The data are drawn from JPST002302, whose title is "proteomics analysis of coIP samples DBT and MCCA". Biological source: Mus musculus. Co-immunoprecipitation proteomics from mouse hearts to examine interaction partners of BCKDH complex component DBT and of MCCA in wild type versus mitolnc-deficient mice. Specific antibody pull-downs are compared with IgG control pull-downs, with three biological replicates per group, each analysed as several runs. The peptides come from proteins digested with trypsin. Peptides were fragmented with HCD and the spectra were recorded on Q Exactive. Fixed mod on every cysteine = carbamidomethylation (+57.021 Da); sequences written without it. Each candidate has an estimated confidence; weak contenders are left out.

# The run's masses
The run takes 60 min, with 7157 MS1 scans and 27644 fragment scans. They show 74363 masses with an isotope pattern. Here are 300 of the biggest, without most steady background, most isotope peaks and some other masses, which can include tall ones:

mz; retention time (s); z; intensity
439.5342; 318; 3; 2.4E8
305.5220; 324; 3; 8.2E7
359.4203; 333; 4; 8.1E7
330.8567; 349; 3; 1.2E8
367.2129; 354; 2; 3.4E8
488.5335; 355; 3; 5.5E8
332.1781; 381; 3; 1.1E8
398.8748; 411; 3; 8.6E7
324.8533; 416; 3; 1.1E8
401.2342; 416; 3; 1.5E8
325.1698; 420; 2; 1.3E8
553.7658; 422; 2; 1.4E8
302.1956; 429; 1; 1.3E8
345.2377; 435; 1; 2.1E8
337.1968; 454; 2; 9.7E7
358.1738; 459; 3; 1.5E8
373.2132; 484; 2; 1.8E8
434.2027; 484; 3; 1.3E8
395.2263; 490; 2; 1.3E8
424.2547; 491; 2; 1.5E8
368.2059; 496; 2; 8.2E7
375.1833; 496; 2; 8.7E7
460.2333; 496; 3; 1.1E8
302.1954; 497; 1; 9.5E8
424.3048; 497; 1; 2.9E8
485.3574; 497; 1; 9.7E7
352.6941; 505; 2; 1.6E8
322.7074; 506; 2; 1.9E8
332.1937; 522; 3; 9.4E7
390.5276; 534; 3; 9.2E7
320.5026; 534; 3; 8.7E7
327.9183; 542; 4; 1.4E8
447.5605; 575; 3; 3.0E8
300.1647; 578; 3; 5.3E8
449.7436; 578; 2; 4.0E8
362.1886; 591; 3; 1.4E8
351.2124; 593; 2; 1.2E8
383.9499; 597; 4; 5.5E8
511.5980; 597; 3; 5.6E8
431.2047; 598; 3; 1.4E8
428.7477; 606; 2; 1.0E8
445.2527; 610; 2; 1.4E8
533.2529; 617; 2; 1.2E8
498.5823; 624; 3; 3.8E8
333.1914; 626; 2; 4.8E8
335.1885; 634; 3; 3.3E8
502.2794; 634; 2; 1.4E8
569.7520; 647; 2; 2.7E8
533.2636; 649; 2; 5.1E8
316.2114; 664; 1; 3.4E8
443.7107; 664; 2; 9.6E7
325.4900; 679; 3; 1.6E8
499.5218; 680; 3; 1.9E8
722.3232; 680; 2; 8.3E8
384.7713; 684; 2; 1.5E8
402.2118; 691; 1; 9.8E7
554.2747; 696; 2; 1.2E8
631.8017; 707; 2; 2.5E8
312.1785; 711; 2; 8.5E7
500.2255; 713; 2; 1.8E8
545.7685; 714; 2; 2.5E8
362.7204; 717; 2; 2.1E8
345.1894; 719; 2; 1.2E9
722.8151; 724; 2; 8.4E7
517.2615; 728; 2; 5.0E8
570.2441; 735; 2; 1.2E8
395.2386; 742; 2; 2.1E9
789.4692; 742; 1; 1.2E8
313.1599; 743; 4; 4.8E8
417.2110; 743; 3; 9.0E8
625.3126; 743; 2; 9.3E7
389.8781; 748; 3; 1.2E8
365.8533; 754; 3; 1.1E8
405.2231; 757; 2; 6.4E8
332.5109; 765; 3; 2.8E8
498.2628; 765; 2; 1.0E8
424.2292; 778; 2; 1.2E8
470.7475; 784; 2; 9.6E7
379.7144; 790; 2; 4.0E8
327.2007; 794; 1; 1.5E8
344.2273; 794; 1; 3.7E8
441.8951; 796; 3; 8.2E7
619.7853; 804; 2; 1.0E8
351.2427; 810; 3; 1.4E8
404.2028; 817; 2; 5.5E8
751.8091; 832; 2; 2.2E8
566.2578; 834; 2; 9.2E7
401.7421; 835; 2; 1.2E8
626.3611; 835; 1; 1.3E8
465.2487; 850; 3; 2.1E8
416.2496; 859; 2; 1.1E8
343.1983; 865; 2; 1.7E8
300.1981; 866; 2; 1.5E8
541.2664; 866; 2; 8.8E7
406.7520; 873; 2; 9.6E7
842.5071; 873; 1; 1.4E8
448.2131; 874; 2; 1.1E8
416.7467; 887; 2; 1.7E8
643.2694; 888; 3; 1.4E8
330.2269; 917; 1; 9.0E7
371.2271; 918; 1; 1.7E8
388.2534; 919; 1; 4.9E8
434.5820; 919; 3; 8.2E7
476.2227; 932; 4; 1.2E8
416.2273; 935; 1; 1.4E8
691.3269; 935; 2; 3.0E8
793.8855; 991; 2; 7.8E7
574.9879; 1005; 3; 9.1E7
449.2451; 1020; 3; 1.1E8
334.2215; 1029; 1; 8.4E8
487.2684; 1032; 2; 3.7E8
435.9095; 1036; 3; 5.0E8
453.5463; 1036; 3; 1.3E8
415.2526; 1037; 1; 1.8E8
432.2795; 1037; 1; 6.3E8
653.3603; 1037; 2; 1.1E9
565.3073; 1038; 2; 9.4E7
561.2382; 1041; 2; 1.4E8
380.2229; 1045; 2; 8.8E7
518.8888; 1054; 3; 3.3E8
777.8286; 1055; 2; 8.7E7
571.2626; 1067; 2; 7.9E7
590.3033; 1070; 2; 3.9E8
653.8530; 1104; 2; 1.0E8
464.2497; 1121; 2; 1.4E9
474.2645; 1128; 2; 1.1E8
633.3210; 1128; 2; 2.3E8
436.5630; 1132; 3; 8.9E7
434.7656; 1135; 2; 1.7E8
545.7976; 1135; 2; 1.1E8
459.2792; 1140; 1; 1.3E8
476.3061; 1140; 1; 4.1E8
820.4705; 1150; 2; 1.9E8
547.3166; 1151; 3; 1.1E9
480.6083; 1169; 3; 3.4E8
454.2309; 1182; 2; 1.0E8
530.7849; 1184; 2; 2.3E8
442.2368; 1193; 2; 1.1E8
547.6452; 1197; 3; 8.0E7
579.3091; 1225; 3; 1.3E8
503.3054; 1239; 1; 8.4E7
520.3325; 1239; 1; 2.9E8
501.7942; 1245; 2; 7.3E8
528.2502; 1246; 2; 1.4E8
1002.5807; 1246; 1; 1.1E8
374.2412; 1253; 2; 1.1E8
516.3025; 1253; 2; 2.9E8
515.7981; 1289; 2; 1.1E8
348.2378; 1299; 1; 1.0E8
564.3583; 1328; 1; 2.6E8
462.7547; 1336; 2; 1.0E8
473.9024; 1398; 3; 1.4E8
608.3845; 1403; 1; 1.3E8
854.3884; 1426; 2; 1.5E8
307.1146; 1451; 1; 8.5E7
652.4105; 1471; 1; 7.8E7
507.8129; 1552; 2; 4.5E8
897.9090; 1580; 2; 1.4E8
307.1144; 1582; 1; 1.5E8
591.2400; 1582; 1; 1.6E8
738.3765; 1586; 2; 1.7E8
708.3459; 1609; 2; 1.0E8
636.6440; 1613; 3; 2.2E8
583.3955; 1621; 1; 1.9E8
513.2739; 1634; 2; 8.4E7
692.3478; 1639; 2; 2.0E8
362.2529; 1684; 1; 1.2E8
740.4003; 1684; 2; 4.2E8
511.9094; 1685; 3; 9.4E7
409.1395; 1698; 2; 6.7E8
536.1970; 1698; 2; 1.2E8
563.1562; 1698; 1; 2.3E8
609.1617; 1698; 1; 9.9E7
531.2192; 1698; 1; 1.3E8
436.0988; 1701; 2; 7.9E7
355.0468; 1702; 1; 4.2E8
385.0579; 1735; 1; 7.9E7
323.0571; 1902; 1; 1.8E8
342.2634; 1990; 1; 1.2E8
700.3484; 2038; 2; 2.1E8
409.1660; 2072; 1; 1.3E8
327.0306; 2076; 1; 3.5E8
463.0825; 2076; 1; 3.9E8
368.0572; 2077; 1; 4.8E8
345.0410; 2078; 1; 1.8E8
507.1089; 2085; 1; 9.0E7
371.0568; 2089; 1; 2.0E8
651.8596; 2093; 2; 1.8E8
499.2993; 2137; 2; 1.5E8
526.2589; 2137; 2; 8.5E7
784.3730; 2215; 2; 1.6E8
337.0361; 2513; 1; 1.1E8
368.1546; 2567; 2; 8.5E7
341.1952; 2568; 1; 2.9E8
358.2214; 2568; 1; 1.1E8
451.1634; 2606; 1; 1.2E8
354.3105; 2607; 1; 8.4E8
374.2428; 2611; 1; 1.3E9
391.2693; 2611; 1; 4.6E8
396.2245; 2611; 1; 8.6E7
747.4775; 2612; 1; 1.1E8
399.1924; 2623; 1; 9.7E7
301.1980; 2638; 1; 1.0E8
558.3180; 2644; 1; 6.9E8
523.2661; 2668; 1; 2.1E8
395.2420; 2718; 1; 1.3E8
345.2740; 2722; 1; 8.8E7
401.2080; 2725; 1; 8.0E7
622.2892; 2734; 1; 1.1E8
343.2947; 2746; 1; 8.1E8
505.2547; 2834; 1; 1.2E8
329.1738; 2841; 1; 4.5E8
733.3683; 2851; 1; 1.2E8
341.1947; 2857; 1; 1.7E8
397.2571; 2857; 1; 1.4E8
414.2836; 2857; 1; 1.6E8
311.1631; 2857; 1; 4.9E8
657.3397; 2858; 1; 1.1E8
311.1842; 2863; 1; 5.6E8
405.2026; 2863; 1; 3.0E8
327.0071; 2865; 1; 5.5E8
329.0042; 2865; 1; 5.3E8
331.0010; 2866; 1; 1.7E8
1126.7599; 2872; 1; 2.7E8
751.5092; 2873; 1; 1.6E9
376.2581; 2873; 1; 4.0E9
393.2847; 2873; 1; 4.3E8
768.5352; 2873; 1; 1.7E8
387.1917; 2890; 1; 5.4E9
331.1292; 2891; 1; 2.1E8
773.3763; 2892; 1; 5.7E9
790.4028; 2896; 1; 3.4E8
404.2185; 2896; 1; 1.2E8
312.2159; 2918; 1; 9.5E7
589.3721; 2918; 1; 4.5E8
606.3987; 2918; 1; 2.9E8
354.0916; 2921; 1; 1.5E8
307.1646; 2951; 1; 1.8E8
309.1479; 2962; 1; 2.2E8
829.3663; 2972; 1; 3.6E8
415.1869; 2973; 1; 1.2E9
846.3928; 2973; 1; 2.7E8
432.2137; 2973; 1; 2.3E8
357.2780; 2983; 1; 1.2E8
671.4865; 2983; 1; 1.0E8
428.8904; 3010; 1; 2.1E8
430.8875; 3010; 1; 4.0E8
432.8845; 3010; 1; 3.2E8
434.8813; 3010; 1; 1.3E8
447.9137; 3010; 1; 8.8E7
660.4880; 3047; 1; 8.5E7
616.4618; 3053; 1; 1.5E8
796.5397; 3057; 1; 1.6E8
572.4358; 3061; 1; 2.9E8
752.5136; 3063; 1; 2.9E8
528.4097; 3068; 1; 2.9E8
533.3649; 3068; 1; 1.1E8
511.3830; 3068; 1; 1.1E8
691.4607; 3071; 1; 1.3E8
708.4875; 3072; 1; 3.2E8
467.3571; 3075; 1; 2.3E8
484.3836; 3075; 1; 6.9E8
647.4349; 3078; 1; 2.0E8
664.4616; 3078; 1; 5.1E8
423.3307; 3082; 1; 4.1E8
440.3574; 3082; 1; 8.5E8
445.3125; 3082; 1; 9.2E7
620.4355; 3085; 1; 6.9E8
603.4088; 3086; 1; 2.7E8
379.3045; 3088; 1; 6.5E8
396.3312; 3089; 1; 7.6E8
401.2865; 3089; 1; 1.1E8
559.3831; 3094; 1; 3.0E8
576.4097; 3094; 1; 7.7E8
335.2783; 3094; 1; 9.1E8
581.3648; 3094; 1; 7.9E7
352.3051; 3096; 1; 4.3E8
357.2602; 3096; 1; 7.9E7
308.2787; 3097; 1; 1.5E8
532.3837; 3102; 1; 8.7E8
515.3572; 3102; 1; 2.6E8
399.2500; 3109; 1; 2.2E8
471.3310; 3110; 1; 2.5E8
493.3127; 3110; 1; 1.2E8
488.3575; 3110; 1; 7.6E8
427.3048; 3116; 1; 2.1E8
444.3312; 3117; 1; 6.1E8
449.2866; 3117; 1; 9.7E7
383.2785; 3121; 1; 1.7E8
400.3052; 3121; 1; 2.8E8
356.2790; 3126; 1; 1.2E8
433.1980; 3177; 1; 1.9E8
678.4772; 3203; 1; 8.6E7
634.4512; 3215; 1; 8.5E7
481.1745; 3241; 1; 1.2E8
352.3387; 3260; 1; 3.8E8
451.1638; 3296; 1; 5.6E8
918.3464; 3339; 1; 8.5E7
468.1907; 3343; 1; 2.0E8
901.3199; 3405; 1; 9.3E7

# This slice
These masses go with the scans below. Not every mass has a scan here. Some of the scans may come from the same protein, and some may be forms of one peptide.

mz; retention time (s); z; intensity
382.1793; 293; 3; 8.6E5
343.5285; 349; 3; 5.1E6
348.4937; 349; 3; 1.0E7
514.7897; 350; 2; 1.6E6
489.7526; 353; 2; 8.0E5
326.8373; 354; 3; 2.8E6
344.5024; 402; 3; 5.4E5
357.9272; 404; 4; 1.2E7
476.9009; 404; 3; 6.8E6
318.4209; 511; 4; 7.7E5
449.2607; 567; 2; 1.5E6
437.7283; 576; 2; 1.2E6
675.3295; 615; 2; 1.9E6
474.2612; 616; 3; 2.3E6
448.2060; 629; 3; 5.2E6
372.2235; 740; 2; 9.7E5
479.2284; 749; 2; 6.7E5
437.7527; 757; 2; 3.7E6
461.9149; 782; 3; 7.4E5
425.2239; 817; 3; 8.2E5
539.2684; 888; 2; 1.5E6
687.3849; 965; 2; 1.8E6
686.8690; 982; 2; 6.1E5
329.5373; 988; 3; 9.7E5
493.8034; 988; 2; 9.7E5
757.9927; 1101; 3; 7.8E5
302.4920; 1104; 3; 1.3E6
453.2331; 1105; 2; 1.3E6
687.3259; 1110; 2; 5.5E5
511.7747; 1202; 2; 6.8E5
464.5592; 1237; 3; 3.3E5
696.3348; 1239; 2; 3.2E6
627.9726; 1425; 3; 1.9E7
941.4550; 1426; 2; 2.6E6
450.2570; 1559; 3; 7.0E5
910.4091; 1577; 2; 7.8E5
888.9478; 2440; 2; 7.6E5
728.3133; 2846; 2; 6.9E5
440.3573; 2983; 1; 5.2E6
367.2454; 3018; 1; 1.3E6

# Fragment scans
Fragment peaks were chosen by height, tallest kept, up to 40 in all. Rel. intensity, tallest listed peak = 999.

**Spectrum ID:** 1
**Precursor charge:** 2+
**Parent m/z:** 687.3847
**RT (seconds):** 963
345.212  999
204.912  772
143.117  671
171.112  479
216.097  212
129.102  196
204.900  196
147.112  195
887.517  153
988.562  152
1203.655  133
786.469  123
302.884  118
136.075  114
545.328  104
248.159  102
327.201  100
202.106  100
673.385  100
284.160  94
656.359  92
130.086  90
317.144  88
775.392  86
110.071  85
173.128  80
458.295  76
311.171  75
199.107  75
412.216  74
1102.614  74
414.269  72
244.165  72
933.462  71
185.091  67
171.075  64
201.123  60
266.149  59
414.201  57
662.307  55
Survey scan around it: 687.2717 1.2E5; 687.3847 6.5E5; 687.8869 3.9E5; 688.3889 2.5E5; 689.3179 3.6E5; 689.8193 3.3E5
Fragment annotation:
147.112  y(1)
248.159  y(2)
345.212  y(3)
458.295  y(4)
545.328  y(5)
673.385  y(6)
786.469  y(7)
887.517  y(8)
988.562  y(9)
1102.614  y(10)
1203.655  y(11)
171.112  b(2)
129.102  y(1)-H2O
130.086  y(1)-NH3
327.201  y(3)-H2O
656.359  y(6)-NH3
143.117  a(2)
244.165  a(3)
173.128  internal VT-CO
199.107  internal PT
201.123  internal VT
216.097  internal TN
317.144  internal TNT
Best match: AVTNTTLQSIPTK (very strong)

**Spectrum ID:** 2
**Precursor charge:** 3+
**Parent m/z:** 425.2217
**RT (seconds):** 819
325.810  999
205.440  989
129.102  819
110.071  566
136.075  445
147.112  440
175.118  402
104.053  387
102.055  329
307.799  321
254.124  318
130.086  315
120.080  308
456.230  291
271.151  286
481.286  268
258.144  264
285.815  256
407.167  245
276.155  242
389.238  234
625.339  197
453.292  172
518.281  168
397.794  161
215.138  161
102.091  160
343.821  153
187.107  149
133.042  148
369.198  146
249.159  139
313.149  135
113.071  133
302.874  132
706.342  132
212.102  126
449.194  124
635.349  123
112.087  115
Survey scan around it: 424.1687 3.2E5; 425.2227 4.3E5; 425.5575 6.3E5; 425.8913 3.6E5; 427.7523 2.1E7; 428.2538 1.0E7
Fragment annotation:
147.112  y(1)
276.155  y(2)
389.238  y(3)
518.281  y(4)
706.342  y(6)
271.151  b(2)
481.286  b(4)
625.339  b(6)
129.102  y(1)-H2O
130.086  y(1)-NH3
258.144  y(2)-H2O
254.124  b(2)-NH3
453.292  a(4)
102.055  immonium E
104.053  immonium M
112.087  immonium R-NH3
Best match: NRPLSGMELEK (very strong)

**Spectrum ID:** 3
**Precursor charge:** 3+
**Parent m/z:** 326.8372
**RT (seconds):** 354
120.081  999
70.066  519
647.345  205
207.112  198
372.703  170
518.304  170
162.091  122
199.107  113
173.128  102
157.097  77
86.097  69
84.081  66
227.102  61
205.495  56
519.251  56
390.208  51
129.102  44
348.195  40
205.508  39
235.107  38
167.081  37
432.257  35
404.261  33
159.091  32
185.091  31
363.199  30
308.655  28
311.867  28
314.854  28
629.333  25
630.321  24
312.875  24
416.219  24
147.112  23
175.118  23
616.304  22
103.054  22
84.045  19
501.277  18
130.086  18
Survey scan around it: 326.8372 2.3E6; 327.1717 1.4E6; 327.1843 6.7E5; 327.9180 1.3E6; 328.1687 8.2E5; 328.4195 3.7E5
Fragment annotation:
147.112  y(1)
404.261  y(3)
518.304  y(4)
647.345  y(5)
372.703  y(6)++
416.219  y(7)++
235.107  b(2)
129.102  y(1)-H2O
130.086  y(1)-NH3
501.277  y(4)-NH3
629.333  y(5)-H2O
630.321  y(5)-NH3
207.112  a(2)
157.097  internal SP-CO
167.081  internal SP-H2O
185.091  internal SP
199.107  internal PE-CO
227.102  internal PE
70.066  immonium P
84.045  immonium E-H2O
84.081  immonium K-NH3
120.081  immonium F
Best match: FSPENTRK (very strong)

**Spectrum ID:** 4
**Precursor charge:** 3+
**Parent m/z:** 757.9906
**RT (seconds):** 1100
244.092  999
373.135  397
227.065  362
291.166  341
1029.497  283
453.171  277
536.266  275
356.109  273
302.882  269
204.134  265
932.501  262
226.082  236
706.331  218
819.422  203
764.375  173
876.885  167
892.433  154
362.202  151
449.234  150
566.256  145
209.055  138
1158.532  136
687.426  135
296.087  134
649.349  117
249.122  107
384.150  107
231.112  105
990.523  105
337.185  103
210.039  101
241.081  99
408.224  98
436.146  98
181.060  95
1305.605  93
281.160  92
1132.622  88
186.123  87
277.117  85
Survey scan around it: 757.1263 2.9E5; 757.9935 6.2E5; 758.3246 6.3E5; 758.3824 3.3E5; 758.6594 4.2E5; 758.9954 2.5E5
Fragment annotation:
204.134  y(2)
291.166  y(3)
362.202  y(4)
449.234  y(5)
536.266  y(6)
649.349  y(7)
764.375  y(8)
892.433  y(9)
1029.497  y(10)
1158.532  y(11)
1305.605  y(12)
876.885  y(17)++
244.092  b(2)
373.135  b(3)
186.123  y(2)-H2O
226.082  b(2)-H2O
227.065  b(2)-NH3
356.109  b(3)-NH3
249.122  internal EF-CO
277.117  internal EF
Best match: DQEFSSSDAFEHQDISSASGK (very strong)

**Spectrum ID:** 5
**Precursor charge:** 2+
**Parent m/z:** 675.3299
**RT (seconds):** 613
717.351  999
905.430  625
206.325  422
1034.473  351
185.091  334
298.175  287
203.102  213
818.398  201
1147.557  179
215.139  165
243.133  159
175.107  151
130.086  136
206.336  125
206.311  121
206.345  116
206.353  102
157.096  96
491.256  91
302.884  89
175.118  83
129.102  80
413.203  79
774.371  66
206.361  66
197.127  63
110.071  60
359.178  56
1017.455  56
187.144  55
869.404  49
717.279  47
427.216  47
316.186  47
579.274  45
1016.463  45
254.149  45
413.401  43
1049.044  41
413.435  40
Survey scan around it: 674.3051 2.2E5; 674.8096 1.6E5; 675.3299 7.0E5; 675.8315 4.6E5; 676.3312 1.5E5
Fragment annotation:
175.118  y(1)
491.256  y(5)
717.351  y(7)
359.178  y(7)++
818.398  y(8)
905.430  y(9)
1034.473  y(10)
1147.557  y(11)
203.102  b(2)
316.186  b(3)
1016.463  y(10)-H2O
185.091  b(2)-H2O
298.175  b(3)-H2O
427.216  b(4)-H2O
175.107  a(2)
187.144  internal TL-CO
197.127  internal TL-H2O
215.139  internal TL
243.133  internal LE
Best match: TTLESTPESASAR (very strong)

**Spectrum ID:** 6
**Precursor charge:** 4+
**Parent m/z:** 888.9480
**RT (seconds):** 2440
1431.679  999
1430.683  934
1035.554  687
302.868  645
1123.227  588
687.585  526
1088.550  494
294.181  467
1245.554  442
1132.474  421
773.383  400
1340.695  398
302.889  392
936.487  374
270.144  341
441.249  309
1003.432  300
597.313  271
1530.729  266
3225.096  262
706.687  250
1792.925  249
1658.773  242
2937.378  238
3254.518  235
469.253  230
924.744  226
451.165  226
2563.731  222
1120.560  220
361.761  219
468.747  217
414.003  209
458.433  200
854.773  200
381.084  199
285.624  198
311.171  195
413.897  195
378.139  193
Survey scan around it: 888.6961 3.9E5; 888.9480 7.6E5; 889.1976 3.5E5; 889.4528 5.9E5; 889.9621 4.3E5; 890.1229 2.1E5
Fragment annotation:
294.181  y(2)
441.249  y(3)
773.383  y(7)
1003.432  y(9)
1132.474  y(10)
1245.554  y(11)
1430.683  y(13)
1658.773  y(15)
1123.227  y(31)+++
1120.560  b(11)
469.253  internal PGSAR
1431.679  y(13) isotope
Best match: SPPGSARPQELVGTFIQQEVGKLEDDTSGSFFK isolated at M+1 (strong)

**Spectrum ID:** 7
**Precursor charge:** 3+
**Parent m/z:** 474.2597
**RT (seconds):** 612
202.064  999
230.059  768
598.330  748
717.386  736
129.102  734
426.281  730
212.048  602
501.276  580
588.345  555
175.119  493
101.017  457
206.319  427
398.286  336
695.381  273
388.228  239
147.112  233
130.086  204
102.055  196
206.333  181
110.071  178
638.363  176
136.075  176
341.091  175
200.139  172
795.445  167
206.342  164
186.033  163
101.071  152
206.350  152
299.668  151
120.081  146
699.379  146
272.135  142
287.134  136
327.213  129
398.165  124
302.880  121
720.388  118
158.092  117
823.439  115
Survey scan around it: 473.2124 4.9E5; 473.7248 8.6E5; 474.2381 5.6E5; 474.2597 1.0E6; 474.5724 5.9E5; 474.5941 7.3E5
Fragment annotation:
175.119  y(1)
501.276  y(5)
598.330  y(6)
299.668  y(6)++
327.213  b(3)
426.281  b(4)
638.363  b(6)
695.381  b(7)
823.439  b(8)
158.092  y(1)-NH3
120.081  b(2)-NH3++
398.286  a(4)
795.445  a(8)
398.165  internal PN[+0.9840]GQ
101.071  immonium Q
Best match: RVAVPN[+0.9840]GQPPSAAR (very strong)

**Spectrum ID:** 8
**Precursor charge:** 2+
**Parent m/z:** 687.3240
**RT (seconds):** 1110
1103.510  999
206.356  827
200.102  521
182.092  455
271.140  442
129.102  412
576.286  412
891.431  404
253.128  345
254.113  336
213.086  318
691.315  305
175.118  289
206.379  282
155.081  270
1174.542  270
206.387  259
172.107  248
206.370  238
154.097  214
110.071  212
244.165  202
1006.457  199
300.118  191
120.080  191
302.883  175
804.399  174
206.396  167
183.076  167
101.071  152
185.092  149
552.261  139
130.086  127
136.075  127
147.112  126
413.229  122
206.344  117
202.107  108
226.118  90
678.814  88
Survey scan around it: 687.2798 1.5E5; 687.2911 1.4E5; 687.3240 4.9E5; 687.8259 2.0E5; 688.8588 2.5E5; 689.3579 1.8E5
Fragment annotation:
175.118  y(1)
576.286  y(4)
691.315  y(5)
804.399  y(6)
891.431  y(7)
1006.457  y(8)
1103.510  y(9)
552.261  y(9)++
1174.542  y(10)
200.102  b(2)
271.140  b(3)
182.092  b(2)-H2O
183.076  b(2)-NH3
253.128  b(3)-H2O
254.113  b(3)-NH3
101.071  a(1)
172.107  a(2)
678.814  p-NH3++
185.092  internal PD-CO
213.086  internal PD
300.118  internal PDS
Best match: QAAPDSLDTWNR (very strong)

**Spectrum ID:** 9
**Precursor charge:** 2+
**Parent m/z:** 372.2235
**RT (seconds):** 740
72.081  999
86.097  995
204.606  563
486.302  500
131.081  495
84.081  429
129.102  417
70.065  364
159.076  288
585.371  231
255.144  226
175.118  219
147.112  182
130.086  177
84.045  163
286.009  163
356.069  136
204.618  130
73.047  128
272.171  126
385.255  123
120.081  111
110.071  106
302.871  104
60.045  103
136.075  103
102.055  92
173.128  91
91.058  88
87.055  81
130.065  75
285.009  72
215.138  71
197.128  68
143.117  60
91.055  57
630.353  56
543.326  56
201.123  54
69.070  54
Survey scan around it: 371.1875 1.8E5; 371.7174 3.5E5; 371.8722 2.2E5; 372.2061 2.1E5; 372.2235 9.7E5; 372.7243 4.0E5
Fragment annotation:
175.118  y(1)
272.171  y(2)
385.255  y(3)
486.302  y(4)
585.371  y(5)
159.076  b(2)
255.144  y(2)-NH3
60.045  a(1)
131.081  a(2)
173.128  internal VT-CO
197.128  internal TL-H2O
201.123  internal VT
215.138  internal TL
70.065  immonium P
72.081  immonium V
86.097  immonium L/I
Best match: SAVTLPR (very strong)

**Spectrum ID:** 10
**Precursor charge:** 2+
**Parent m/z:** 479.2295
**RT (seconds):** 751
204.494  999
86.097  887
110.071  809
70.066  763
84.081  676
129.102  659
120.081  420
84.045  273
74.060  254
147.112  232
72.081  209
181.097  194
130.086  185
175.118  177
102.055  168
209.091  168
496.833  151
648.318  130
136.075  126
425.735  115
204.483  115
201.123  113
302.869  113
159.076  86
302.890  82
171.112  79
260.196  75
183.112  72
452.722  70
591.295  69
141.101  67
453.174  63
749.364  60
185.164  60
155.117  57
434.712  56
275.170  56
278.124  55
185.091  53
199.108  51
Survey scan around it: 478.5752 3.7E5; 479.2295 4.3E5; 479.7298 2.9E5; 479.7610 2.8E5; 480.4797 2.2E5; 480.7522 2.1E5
Fragment annotation:
147.112  y(1)
260.196  y(2)
591.295  y(5)
648.318  y(6)
749.364  y(7)
209.091  b(2)
129.102  y(1)-H2O
130.086  y(1)-NH3
84.045  a(1)
181.097  a(2)
70.066  immonium P
74.060  immonium T
84.081  immonium K-NH3
86.097  immonium L/I
102.055  immonium E
Best match: [-17.0265]-QPTGSDELK (very strong)

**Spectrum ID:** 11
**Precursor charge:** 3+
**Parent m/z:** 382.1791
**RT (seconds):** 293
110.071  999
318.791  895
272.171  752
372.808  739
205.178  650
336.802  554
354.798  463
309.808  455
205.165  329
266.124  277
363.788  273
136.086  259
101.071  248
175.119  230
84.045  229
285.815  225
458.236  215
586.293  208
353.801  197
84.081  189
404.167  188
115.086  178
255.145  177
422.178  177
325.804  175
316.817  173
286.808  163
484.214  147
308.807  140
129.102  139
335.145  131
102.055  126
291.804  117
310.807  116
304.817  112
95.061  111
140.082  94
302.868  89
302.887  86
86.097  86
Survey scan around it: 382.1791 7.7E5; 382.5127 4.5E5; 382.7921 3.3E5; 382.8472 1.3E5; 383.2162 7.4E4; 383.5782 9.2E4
Fragment annotation:
175.119  y(1)
272.171  y(2)
458.236  y(4)
586.293  y(5)
335.145  b(3)
422.178  b(4)
255.145  y(2)-NH3
404.167  b(4)-H2O
136.086  a(1)
84.045  immonium E-H2O
101.071  immonium Q
102.055  immonium E
110.071  immonium H
Best match: [+26.0157]-HGNSHQGEPR (strong)

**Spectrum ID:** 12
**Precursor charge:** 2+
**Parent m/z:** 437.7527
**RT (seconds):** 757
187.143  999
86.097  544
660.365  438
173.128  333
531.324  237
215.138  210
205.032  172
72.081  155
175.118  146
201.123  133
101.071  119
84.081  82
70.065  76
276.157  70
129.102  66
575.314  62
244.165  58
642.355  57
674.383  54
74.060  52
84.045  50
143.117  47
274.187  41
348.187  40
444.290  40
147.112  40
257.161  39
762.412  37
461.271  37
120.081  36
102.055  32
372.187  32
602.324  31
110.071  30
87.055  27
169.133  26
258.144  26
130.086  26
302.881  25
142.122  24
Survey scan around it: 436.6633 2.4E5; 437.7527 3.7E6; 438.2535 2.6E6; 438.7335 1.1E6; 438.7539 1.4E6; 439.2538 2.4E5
Fragment annotation:
175.118  y(1)
274.187  y(2)
444.290  y(4)
531.324  y(5)
660.365  y(6)
215.138  b(2)
257.161  y(2)-NH3
642.355  y(6)-H2O
74.060  a(1)
187.143  a(2)
258.144  internal SAV
72.081  immonium V
84.045  immonium E-H2O
86.097  immonium L/I
102.055  immonium E
Best match: TLESAVVR (very strong)

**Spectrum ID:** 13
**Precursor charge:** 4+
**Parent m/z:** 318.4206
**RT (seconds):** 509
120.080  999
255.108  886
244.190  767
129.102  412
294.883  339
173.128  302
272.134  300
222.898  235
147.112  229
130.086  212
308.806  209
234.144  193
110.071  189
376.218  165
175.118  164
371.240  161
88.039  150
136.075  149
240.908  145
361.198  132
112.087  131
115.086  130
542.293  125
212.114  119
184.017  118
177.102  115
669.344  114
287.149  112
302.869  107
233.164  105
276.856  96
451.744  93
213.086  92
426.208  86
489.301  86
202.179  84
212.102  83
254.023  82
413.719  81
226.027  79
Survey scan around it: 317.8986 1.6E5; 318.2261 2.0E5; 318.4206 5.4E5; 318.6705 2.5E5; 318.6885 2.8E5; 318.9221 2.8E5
Fragment annotation:
147.112  y(1)
234.144  y(2)
542.293  y(5)
451.744  y(8)++
272.134  b(2)
426.208  b(4)
413.719  b(7)++
129.102  y(1)-H2O
130.086  y(1)-NH3
255.108  b(2)-NH3
88.039  a(1)
212.102  internal PN
361.198  internal GFR
112.087  immonium R-NH3
120.080  immonium F
Best match: DRPGFRPPNSK (very strong)

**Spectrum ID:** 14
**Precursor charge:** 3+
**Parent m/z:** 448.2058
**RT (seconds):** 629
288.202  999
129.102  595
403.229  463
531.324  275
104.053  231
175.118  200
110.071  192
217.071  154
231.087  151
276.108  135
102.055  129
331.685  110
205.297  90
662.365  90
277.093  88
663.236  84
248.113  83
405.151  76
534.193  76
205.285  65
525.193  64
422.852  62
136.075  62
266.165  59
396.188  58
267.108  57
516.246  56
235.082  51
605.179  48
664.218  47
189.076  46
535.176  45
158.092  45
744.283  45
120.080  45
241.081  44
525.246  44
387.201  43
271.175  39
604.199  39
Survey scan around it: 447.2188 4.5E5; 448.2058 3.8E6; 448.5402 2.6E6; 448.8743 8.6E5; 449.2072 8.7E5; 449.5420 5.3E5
Fragment annotation:
175.118  y(1)
288.202  y(2)
403.229  y(3)
531.324  y(4)
266.165  y(4)++
662.365  y(5)
331.685  y(5)++
525.246  y(8)++
396.188  y(9)+++
158.092  y(1)-NH3
271.175  y(2)-NH3
387.201  y(6)-H2O++
516.246  y(8)-H2O++
276.108  b(2)-H2O
277.093  b(2)-NH3
405.151  b(3)-H2O
534.193  b(4)-H2O
535.176  b(4)-NH3
663.236  b(5)-H2O
664.218  b(5)-NH3
267.108  internal HE
525.193  internal HEEE
102.055  immonium E
104.053  immonium M
110.071  immonium H
Best match: [+42.0106]-NHEEEMKDLR (strong)

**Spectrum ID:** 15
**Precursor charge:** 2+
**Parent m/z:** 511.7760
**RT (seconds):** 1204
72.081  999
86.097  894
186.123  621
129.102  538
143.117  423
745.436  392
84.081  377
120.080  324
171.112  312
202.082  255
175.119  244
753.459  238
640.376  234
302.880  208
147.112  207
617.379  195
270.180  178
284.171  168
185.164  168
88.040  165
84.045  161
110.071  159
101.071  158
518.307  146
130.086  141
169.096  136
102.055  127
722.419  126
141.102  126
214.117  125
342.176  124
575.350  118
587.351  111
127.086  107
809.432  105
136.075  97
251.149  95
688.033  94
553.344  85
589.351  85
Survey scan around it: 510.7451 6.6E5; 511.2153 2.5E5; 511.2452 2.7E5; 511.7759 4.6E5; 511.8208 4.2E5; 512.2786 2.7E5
Fragment annotation:
175.119  y(1)
809.432  y(6)
214.117  b(2)
342.176  b(3)
518.307  y(4)-CH4SO
617.379  y(5)-CH4SO
745.436  y(6)-CH4SO
186.123  a(2)
72.081  immonium V
84.045  immonium Q-NH3
86.097  immonium L/I
101.071  immonium Q
120.080  immonium F
Best match: NVQVLFM[+15.9949]R (strong)

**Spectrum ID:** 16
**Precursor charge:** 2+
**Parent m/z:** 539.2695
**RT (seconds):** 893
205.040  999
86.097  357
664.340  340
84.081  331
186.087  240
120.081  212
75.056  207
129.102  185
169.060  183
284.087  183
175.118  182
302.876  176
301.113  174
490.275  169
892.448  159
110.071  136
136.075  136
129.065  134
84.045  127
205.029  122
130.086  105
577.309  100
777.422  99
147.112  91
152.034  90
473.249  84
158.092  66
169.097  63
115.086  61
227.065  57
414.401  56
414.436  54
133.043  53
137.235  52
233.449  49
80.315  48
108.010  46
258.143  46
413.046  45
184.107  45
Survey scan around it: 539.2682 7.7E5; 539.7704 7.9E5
Fragment annotation:
175.118  y(1)
490.275  y(4)
577.309  y(5)
664.340  y(6)
777.422  y(7)
892.448  y(8)
186.087  b(2)
301.113  b(3)
473.249  y(4)-NH3
169.060  b(2)-NH3
284.087  b(3)-NH3
158.092  a(2)
169.097  internal PA
84.045  immonium Q-NH3
86.097  immonium L/I
120.081  immonium F
Best match: GQDLSSPAFR (very strong)

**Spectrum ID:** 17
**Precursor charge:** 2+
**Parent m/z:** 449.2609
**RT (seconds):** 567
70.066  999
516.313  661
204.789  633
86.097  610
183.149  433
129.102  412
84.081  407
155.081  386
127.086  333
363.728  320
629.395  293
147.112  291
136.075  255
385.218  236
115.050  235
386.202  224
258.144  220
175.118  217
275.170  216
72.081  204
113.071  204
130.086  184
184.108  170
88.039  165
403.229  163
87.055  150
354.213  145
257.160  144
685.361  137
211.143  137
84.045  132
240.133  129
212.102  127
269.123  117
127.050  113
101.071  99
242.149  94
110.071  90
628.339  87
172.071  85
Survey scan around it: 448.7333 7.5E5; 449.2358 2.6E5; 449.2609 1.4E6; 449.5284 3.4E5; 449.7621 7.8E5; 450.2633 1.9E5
Fragment annotation:
147.112  y(1)
275.170  y(2)
403.229  y(3)
516.313  y(4)
629.395  y(5)
363.728  y(6)++
115.050  b(2)
172.071  b(3)
269.123  b(4)
129.102  y(1)-H2O
130.086  y(1)-NH3
257.160  y(2)-H2O
258.144  y(2)-NH3
385.218  y(3)-H2O
386.202  y(3)-NH3
87.055  a(2)
127.086  internal GP-CO
155.081  internal GP
183.149  internal PI-CO
211.143  internal PI
212.102  internal GGP
242.149  internal LQ
70.066  immonium P
84.045  immonium Q-NH3
84.081  immonium K-NH3
86.097  immonium L/I
101.071  immonium Q
Best match: GGGPILQQK (very strong)

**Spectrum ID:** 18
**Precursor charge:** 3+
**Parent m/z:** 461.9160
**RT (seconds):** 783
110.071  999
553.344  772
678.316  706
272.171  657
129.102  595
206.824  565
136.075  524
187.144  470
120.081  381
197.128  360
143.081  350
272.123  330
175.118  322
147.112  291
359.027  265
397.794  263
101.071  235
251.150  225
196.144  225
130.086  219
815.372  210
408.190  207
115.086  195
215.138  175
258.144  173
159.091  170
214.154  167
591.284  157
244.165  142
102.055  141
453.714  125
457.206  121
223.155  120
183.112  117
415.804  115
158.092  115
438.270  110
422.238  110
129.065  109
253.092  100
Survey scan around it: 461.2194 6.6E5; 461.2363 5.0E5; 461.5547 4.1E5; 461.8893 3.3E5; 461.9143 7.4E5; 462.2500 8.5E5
Fragment annotation:
175.118  y(1)
591.284  y(5)
678.316  y(6)
815.372  y(7)
408.190  y(7)++
158.092  y(1)-NH3
438.270  b(4)-H2O
101.071  a(1)
214.154  a(2)
110.071  immonium H
Best match: QLTLLHSNTNSR (strong)

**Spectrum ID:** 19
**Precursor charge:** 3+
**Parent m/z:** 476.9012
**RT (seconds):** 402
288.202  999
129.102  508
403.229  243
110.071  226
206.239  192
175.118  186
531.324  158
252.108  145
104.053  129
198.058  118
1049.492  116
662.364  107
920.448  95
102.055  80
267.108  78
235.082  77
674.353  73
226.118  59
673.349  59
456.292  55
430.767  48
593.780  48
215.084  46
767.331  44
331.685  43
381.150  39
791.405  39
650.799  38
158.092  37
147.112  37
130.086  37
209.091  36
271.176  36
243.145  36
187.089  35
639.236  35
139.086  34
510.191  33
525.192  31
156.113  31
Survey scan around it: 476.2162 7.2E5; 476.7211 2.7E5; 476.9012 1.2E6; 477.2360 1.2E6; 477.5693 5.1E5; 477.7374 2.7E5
Against scan 14, this peptide measures about 86.09 Da heavier. Recurring here: that scan's y(1), y(2), y(3), y(4), y(5) and y(5)++.
Fragment annotation:
175.118  y(1)
288.202  y(2)
403.229  y(3)
531.324  y(4)
662.364  y(5)
331.685  y(5)++
791.405  y(6)
920.448  y(7)
1049.492  y(8)
593.780  y(9)++
650.799  y(10)++
243.145  b(2)
767.331  b(6)
158.092  y(1)-NH3
271.176  y(2)-NH3
226.118  b(2)-NH3
252.108  internal NH
267.108  internal HE
381.150  internal NHE
510.191  internal NHEE
525.192  internal HEEE
102.055  immonium E
104.053  immonium M
110.071  immonium H
Best match: KNHEEEMKDLR (very strong)

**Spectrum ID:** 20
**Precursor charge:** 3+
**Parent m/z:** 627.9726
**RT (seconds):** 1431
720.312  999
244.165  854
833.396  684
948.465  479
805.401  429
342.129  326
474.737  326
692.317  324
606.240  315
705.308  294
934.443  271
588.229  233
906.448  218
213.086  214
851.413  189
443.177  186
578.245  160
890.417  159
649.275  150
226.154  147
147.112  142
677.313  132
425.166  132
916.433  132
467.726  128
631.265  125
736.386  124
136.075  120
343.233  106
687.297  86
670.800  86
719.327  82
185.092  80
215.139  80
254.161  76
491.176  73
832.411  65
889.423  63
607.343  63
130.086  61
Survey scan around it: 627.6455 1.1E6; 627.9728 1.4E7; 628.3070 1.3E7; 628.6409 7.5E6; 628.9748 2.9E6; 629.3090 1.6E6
Fragment annotation:
147.112  y(1)
705.308  y(6)
833.396  y(7)
934.443  y(8)
467.726  y(8)++
948.465  b(8)
130.086  y(1)-NH3
687.297  y(6)-H2O
916.433  y(8)-H2O
Best match: LQTCFINATKGEEQDK (strong)

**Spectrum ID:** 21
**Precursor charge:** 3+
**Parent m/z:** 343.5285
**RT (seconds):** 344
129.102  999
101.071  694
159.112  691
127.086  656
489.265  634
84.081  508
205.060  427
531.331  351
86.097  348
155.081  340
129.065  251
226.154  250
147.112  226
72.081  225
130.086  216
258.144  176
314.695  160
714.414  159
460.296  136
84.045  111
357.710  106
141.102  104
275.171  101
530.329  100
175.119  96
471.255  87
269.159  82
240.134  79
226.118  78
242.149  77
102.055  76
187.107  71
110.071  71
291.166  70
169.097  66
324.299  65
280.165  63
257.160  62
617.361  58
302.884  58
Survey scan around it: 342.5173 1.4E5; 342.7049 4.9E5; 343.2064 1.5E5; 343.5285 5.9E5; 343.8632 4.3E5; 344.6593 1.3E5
Fragment annotation:
147.112  y(1)
291.166  y(3)
489.265  y(5)
617.361  y(6)
714.414  y(7)
357.710  y(7)++
129.065  b(2)
129.102  y(1)-H2O
130.086  y(1)-NH3
471.255  y(5)-H2O
101.071  a(2)
240.134  internal ASV-H2O
258.144  internal ASV
72.081  immonium V
84.081  immonium K-NH3
Best match: GASVPKPTGSK (very strong)

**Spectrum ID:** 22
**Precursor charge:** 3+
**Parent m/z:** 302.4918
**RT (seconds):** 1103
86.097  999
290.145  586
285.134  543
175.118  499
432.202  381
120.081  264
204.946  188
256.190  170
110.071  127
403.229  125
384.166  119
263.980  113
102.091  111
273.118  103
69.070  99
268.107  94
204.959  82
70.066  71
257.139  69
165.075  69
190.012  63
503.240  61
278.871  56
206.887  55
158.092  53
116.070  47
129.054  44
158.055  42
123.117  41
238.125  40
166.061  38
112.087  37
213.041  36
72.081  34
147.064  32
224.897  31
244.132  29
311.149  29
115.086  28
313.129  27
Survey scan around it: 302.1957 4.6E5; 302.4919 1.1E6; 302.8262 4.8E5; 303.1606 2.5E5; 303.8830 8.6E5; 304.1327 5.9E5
Fragment annotation:
175.118  y(1)
290.145  y(2)
403.229  y(3)
285.134  b(2)
432.202  b(3)
503.240  b(4)
158.092  y(1)-NH3
273.118  y(2)-NH3
257.139  a(2)
86.097  immonium L/I
110.071  immonium H
112.087  immonium R-NH3
120.081  immonium F
Best match: FHFAIDR (very strong)

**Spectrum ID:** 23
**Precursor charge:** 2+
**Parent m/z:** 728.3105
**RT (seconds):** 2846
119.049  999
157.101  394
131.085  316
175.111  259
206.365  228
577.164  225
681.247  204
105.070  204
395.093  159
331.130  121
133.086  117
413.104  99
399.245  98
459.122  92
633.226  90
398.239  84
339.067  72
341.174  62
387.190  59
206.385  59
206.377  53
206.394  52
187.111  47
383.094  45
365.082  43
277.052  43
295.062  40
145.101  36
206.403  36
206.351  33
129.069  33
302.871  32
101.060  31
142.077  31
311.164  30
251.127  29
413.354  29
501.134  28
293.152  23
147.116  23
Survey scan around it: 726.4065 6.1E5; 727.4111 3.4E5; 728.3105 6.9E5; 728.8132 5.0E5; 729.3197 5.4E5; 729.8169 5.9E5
Fragment annotation: no ion series assigned
Best match: unassigned

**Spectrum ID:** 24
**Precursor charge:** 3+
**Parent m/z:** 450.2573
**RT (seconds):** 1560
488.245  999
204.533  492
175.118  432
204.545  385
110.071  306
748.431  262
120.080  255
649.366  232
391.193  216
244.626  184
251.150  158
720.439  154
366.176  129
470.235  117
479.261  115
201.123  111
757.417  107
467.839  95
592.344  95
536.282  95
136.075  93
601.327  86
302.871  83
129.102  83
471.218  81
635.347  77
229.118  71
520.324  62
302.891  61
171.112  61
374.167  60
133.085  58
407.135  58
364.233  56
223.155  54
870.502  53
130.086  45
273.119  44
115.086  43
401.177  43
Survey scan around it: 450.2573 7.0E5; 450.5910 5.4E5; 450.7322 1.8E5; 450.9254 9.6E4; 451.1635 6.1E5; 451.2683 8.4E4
Fragment annotation:
175.118  y(1)
391.193  y(3)
488.245  y(4)
244.626  y(4)++
601.327  y(5)
757.417  y(7)
870.502  y(8)
229.118  b(2)
479.261  b(4)
592.344  b(5)
649.366  b(6)
748.431  b(7)
273.119  y(2)-NH3
374.167  y(3)-NH3
470.235  y(4)-H2O
471.218  y(4)-NH3
201.123  a(2)
720.439  a(7)
171.112  internal LG
223.155  internal LH-CO
251.150  internal LH
364.233  internal LHL
366.176  internal DLH
110.071  immonium H
Best match: LDLHLGVLPTDR (very strong)

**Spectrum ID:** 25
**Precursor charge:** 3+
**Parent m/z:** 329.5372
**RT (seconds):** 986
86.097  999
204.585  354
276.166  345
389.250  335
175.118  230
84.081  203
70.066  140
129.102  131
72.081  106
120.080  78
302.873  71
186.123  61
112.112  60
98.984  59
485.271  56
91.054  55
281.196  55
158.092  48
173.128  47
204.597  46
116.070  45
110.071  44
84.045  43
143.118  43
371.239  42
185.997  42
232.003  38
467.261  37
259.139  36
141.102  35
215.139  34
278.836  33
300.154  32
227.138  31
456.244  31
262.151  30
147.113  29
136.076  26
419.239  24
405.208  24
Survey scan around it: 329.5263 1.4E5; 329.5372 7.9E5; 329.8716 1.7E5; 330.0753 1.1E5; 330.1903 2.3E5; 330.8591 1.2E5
Fragment annotation:
175.118  y(1)
276.166  y(2)
389.250  y(3)
186.123  b(2)
485.271  b(5)
158.092  y(1)-NH3
259.139  y(2)-NH3
371.239  y(3)-H2O
281.196  b(3)-H2O
141.102  b(3)-H2O++
467.261  b(5)-H2O
215.139  internal LT
300.154  internal LEG
84.045  immonium E-H2O
84.081  immonium K-NH3
86.097  immonium L/I
Best match: GKLEGLLTR (very strong)

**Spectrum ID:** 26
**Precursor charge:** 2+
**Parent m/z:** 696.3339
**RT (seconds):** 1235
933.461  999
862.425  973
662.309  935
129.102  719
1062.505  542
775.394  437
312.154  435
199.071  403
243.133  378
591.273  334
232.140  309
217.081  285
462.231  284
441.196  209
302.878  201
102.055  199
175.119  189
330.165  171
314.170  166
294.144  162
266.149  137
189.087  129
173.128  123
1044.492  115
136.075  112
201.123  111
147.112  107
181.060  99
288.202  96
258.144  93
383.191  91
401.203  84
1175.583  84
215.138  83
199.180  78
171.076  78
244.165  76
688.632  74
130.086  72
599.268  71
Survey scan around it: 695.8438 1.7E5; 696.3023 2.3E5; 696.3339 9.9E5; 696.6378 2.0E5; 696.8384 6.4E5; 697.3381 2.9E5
Fragment annotation:
175.119  y(1)
232.140  y(2)
462.231  y(4)
591.273  y(5)
662.309  y(6)
775.394  y(7)
862.425  y(8)
933.461  y(9)
1062.505  y(10)
1175.583  y(11)
217.081  b(2)
330.165  b(3)
1044.492  y(10)-H2O
199.071  b(2)-H2O
312.154  b(3)-H2O
441.196  b(4)-H2O
599.268  b(6)-H2O
102.055  a(1)
189.087  a(2)
173.128  internal SL-CO
201.123  internal SL
215.138  internal LE-CO
243.133  internal LE
314.170  internal LEA
401.203  internal SLEA
Best match: Q[+0.9840]SLEASLAETEGR (very strong)

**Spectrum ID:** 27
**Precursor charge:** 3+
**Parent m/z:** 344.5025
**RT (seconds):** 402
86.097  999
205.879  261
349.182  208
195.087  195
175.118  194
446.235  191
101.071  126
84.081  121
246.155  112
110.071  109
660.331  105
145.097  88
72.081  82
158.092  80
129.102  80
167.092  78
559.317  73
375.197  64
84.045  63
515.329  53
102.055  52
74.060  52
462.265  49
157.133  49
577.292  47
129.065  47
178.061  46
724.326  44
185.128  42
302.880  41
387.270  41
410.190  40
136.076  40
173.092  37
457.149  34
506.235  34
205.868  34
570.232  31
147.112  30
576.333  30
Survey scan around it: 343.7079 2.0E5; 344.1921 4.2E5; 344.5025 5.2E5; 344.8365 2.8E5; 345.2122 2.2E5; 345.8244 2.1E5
Fragment annotation:
175.118  y(1)
349.182  y(3)
462.265  y(4)
577.292  y(5)
724.326  y(6)
570.232  b(5)
158.092  y(1)-NH3
660.331  y(6)-CH4SO
506.235  b(5)-CH4SO
167.092  internal GH-CO
195.087  internal GH
457.149  internal GHM[+15.9949]D
86.097  immonium L/I
110.071  immonium H
Best match: LGHM[+15.9949]DLSSR (very strong)

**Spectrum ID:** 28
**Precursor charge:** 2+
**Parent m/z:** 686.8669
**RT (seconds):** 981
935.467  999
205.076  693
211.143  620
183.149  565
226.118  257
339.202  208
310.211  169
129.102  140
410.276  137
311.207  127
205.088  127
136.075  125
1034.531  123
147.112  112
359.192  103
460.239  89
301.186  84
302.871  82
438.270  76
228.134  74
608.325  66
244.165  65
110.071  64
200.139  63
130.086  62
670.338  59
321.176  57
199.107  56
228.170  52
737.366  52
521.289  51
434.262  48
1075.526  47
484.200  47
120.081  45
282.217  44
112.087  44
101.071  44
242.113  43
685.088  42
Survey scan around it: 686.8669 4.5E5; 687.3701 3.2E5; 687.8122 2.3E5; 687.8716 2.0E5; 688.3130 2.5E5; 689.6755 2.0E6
Fragment annotation:
147.112  y(1)
321.176  y(3)
434.262  y(4)
521.289  y(5)
608.325  y(6)
737.366  y(7)
935.467  y(9)
1034.531  y(10)
226.118  b(3)
339.202  b(4)
438.270  b(5)
129.102  y(1)-H2O
130.086  y(1)-NH3
101.071  a(2)
311.207  a(4)
410.276  a(5)
310.211  internal PIV
Best match: GAPIVPTESSISSK (very strong)

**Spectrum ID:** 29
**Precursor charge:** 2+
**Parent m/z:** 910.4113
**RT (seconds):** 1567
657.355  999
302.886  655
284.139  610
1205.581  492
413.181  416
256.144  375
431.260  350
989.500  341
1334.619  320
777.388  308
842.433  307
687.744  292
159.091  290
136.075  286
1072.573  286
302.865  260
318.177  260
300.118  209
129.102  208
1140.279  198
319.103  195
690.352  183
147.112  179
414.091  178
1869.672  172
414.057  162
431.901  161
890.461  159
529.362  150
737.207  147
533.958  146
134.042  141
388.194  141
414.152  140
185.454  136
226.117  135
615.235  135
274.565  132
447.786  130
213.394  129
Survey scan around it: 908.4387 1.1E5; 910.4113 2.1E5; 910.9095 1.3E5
Fragment annotation:
147.112  y(1)
318.177  y(3)
431.260  y(4)
657.355  y(6)
842.433  y(8)
989.500  y(9)
1205.581  y(11)
1334.619  y(12)
300.118  b(3)
615.235  b(5)
129.102  y(1)-H2O
413.181  internal PWE
159.091  immonium W
Best match: SDPWESEFGQPELGNK (very strong)

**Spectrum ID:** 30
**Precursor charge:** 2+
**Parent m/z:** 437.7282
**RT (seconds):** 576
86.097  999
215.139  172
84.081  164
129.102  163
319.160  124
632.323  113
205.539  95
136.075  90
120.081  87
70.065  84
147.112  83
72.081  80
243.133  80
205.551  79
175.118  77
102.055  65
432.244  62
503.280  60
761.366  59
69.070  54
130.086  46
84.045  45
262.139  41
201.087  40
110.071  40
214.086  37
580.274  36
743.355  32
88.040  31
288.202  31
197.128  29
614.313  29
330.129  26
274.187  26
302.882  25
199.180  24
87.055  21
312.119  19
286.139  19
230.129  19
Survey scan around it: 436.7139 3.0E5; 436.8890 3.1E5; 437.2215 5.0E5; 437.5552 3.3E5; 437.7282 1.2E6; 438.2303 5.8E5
Fragment annotation:
147.112  y(1)
262.139  y(2)
319.160  y(3)
432.244  y(4)
503.280  y(5)
632.323  y(6)
761.366  y(7)
243.133  b(2)
129.102  y(1)-H2O
130.086  y(1)-NH3
614.313  y(6)-H2O
743.355  y(7)-H2O
215.139  a(2)
201.087  internal EA
286.139  internal LGD
312.119  internal EEA-H2O
330.129  internal EEA
84.045  immonium E-H2O
84.081  immonium K-NH3
86.097  immonium L/I
88.040  immonium D
102.055  immonium E
Best match: IEEALGDK (very strong)

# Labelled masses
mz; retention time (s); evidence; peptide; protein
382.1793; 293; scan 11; [+26.0157]-HGNSHQGEPR; KRT10 of Homo sapiens (or a close relative), a contaminant
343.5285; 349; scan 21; GASVPKPTGSK; Tnrc6b
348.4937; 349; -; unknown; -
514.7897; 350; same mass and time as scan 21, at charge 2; GASVPKPTGSK; Tnrc6b
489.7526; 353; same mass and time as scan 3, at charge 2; FSPENTRK; SERPINC1 of Bos taurus, a contaminant
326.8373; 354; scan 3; FSPENTRK; SERPINC1 of Bos taurus, a contaminant
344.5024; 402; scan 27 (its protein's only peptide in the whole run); LGHM[+15.9949]DLSSR; Lnpep (rests on one peptide)
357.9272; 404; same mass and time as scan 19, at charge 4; KNHEEEMKDLR; KRT10 of Homo sapiens (or a close relative), a contaminant
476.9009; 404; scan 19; KNHEEEMKDLR; KRT10 of Homo sapiens (or a close relative), a contaminant
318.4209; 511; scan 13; DRPGFRPPNSK; Tnrc6b
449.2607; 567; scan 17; GGGPILQQK; Ppp1r3a
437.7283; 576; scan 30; IEEALGDK; Eno3
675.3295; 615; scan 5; TTLESTPESASAR; Ppp1r3a
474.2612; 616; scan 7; RVAVPN[+0.9840]GQPPSAAR; Tnrc6b
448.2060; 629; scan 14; [+42.0106]-NHEEEMKDLR; KRT10 of Homo sapiens (or a close relative), a contaminant
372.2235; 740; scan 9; SAVTLPR; Map7d1
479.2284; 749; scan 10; [-17.0265]-QPTGSDELK; Tnrc6b
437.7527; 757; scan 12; TLESAVVR; Prune2
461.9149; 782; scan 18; QLTLLHSNTNSR; Prune2
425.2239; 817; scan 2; NRPLSGMELEK; Prune2
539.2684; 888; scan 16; GQDLSSPAFR; Thbs1
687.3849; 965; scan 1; AVTNTTLQSIPTK; Ppp1r3a
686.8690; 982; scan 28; GAPIVPTESSISSK; Naca
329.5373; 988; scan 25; GKLEGLLTR; Oplah
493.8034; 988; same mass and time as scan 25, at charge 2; GKLEGLLTR; Oplah
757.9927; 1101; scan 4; DQEFSSSDAFEHQDISSASGK; Prune2
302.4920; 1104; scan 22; FHFAIDR; Oplah
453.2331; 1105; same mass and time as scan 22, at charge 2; FHFAIDR; Oplah
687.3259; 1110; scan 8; QAAPDSLDTWNR; Prune2
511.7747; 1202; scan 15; NVQVLFM[+15.9949]R; Oplah
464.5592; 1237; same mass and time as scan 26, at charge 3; Q[+0.9840]SLEASLAETEGR; KRT10 of Homo sapiens (or a close relative), a contaminant
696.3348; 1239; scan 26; Q[+0.9840]SLEASLAETEGR; KRT10 of Homo sapiens (or a close relative), a contaminant
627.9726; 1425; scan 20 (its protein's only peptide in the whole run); LQTCFINATKGEEQDK; Iqcb1 (rests on one peptide)
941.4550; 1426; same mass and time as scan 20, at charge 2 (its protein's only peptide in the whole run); LQTCFINATKGEEQDK; Iqcb1 (rests on one peptide)
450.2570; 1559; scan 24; LDLHLGVLPTDR; Ppp1r3a
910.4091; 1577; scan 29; SDPWESEFGQPELGNK; Prune2
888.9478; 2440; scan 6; SPPGSARPQELVGTFIQQEVGKLEDDTSGSFFK isolated at M+1; Sec16a
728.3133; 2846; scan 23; unknown; -
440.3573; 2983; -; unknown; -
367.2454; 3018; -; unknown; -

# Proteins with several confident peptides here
- Scans 1, 5, 17 and 24: 4 peptides of Protein phosphatase 1 regulatory subunit 3A (Ppp1r3a, Q99MR9). These scans cover residues 712-724, 839-850, 909-921 and 959-967 of its 1089 residues.
- Scans 2, 4, 8, 12, 18 and 29: 6 peptides of Protein prune homolog 2 (Prune2, Q52KR3). These scans cover residues 119-126, 710-725, 1090-1113, 1353-1373 and 1446-1456 of its 3084 residues.
- Scans 7, 10, 13 and 21: 4 peptides of Trinucleotide repeat-containing gene 6B protein (Tnrc6b, Q8BKI2). These scans cover residues 108-121, 496-506, 550-558 and 1144-1154 of its 1810 residues.
- Scans 11, 14, 19 and 26: 4 peptides of Keratin, type I cytoskeletal 10 (KRT10, P13645, Homo sapiens), a common contaminant. These scans cover residues 185-194, 285-295 and 387-399 of its 584 residues.
- Scans 15, 22 and 25: 3 peptides of 5-oxoprolinase (Oplah, Q8K010). These scans cover residues 8-14, 174-182 and 262-269 of its 1288 residues.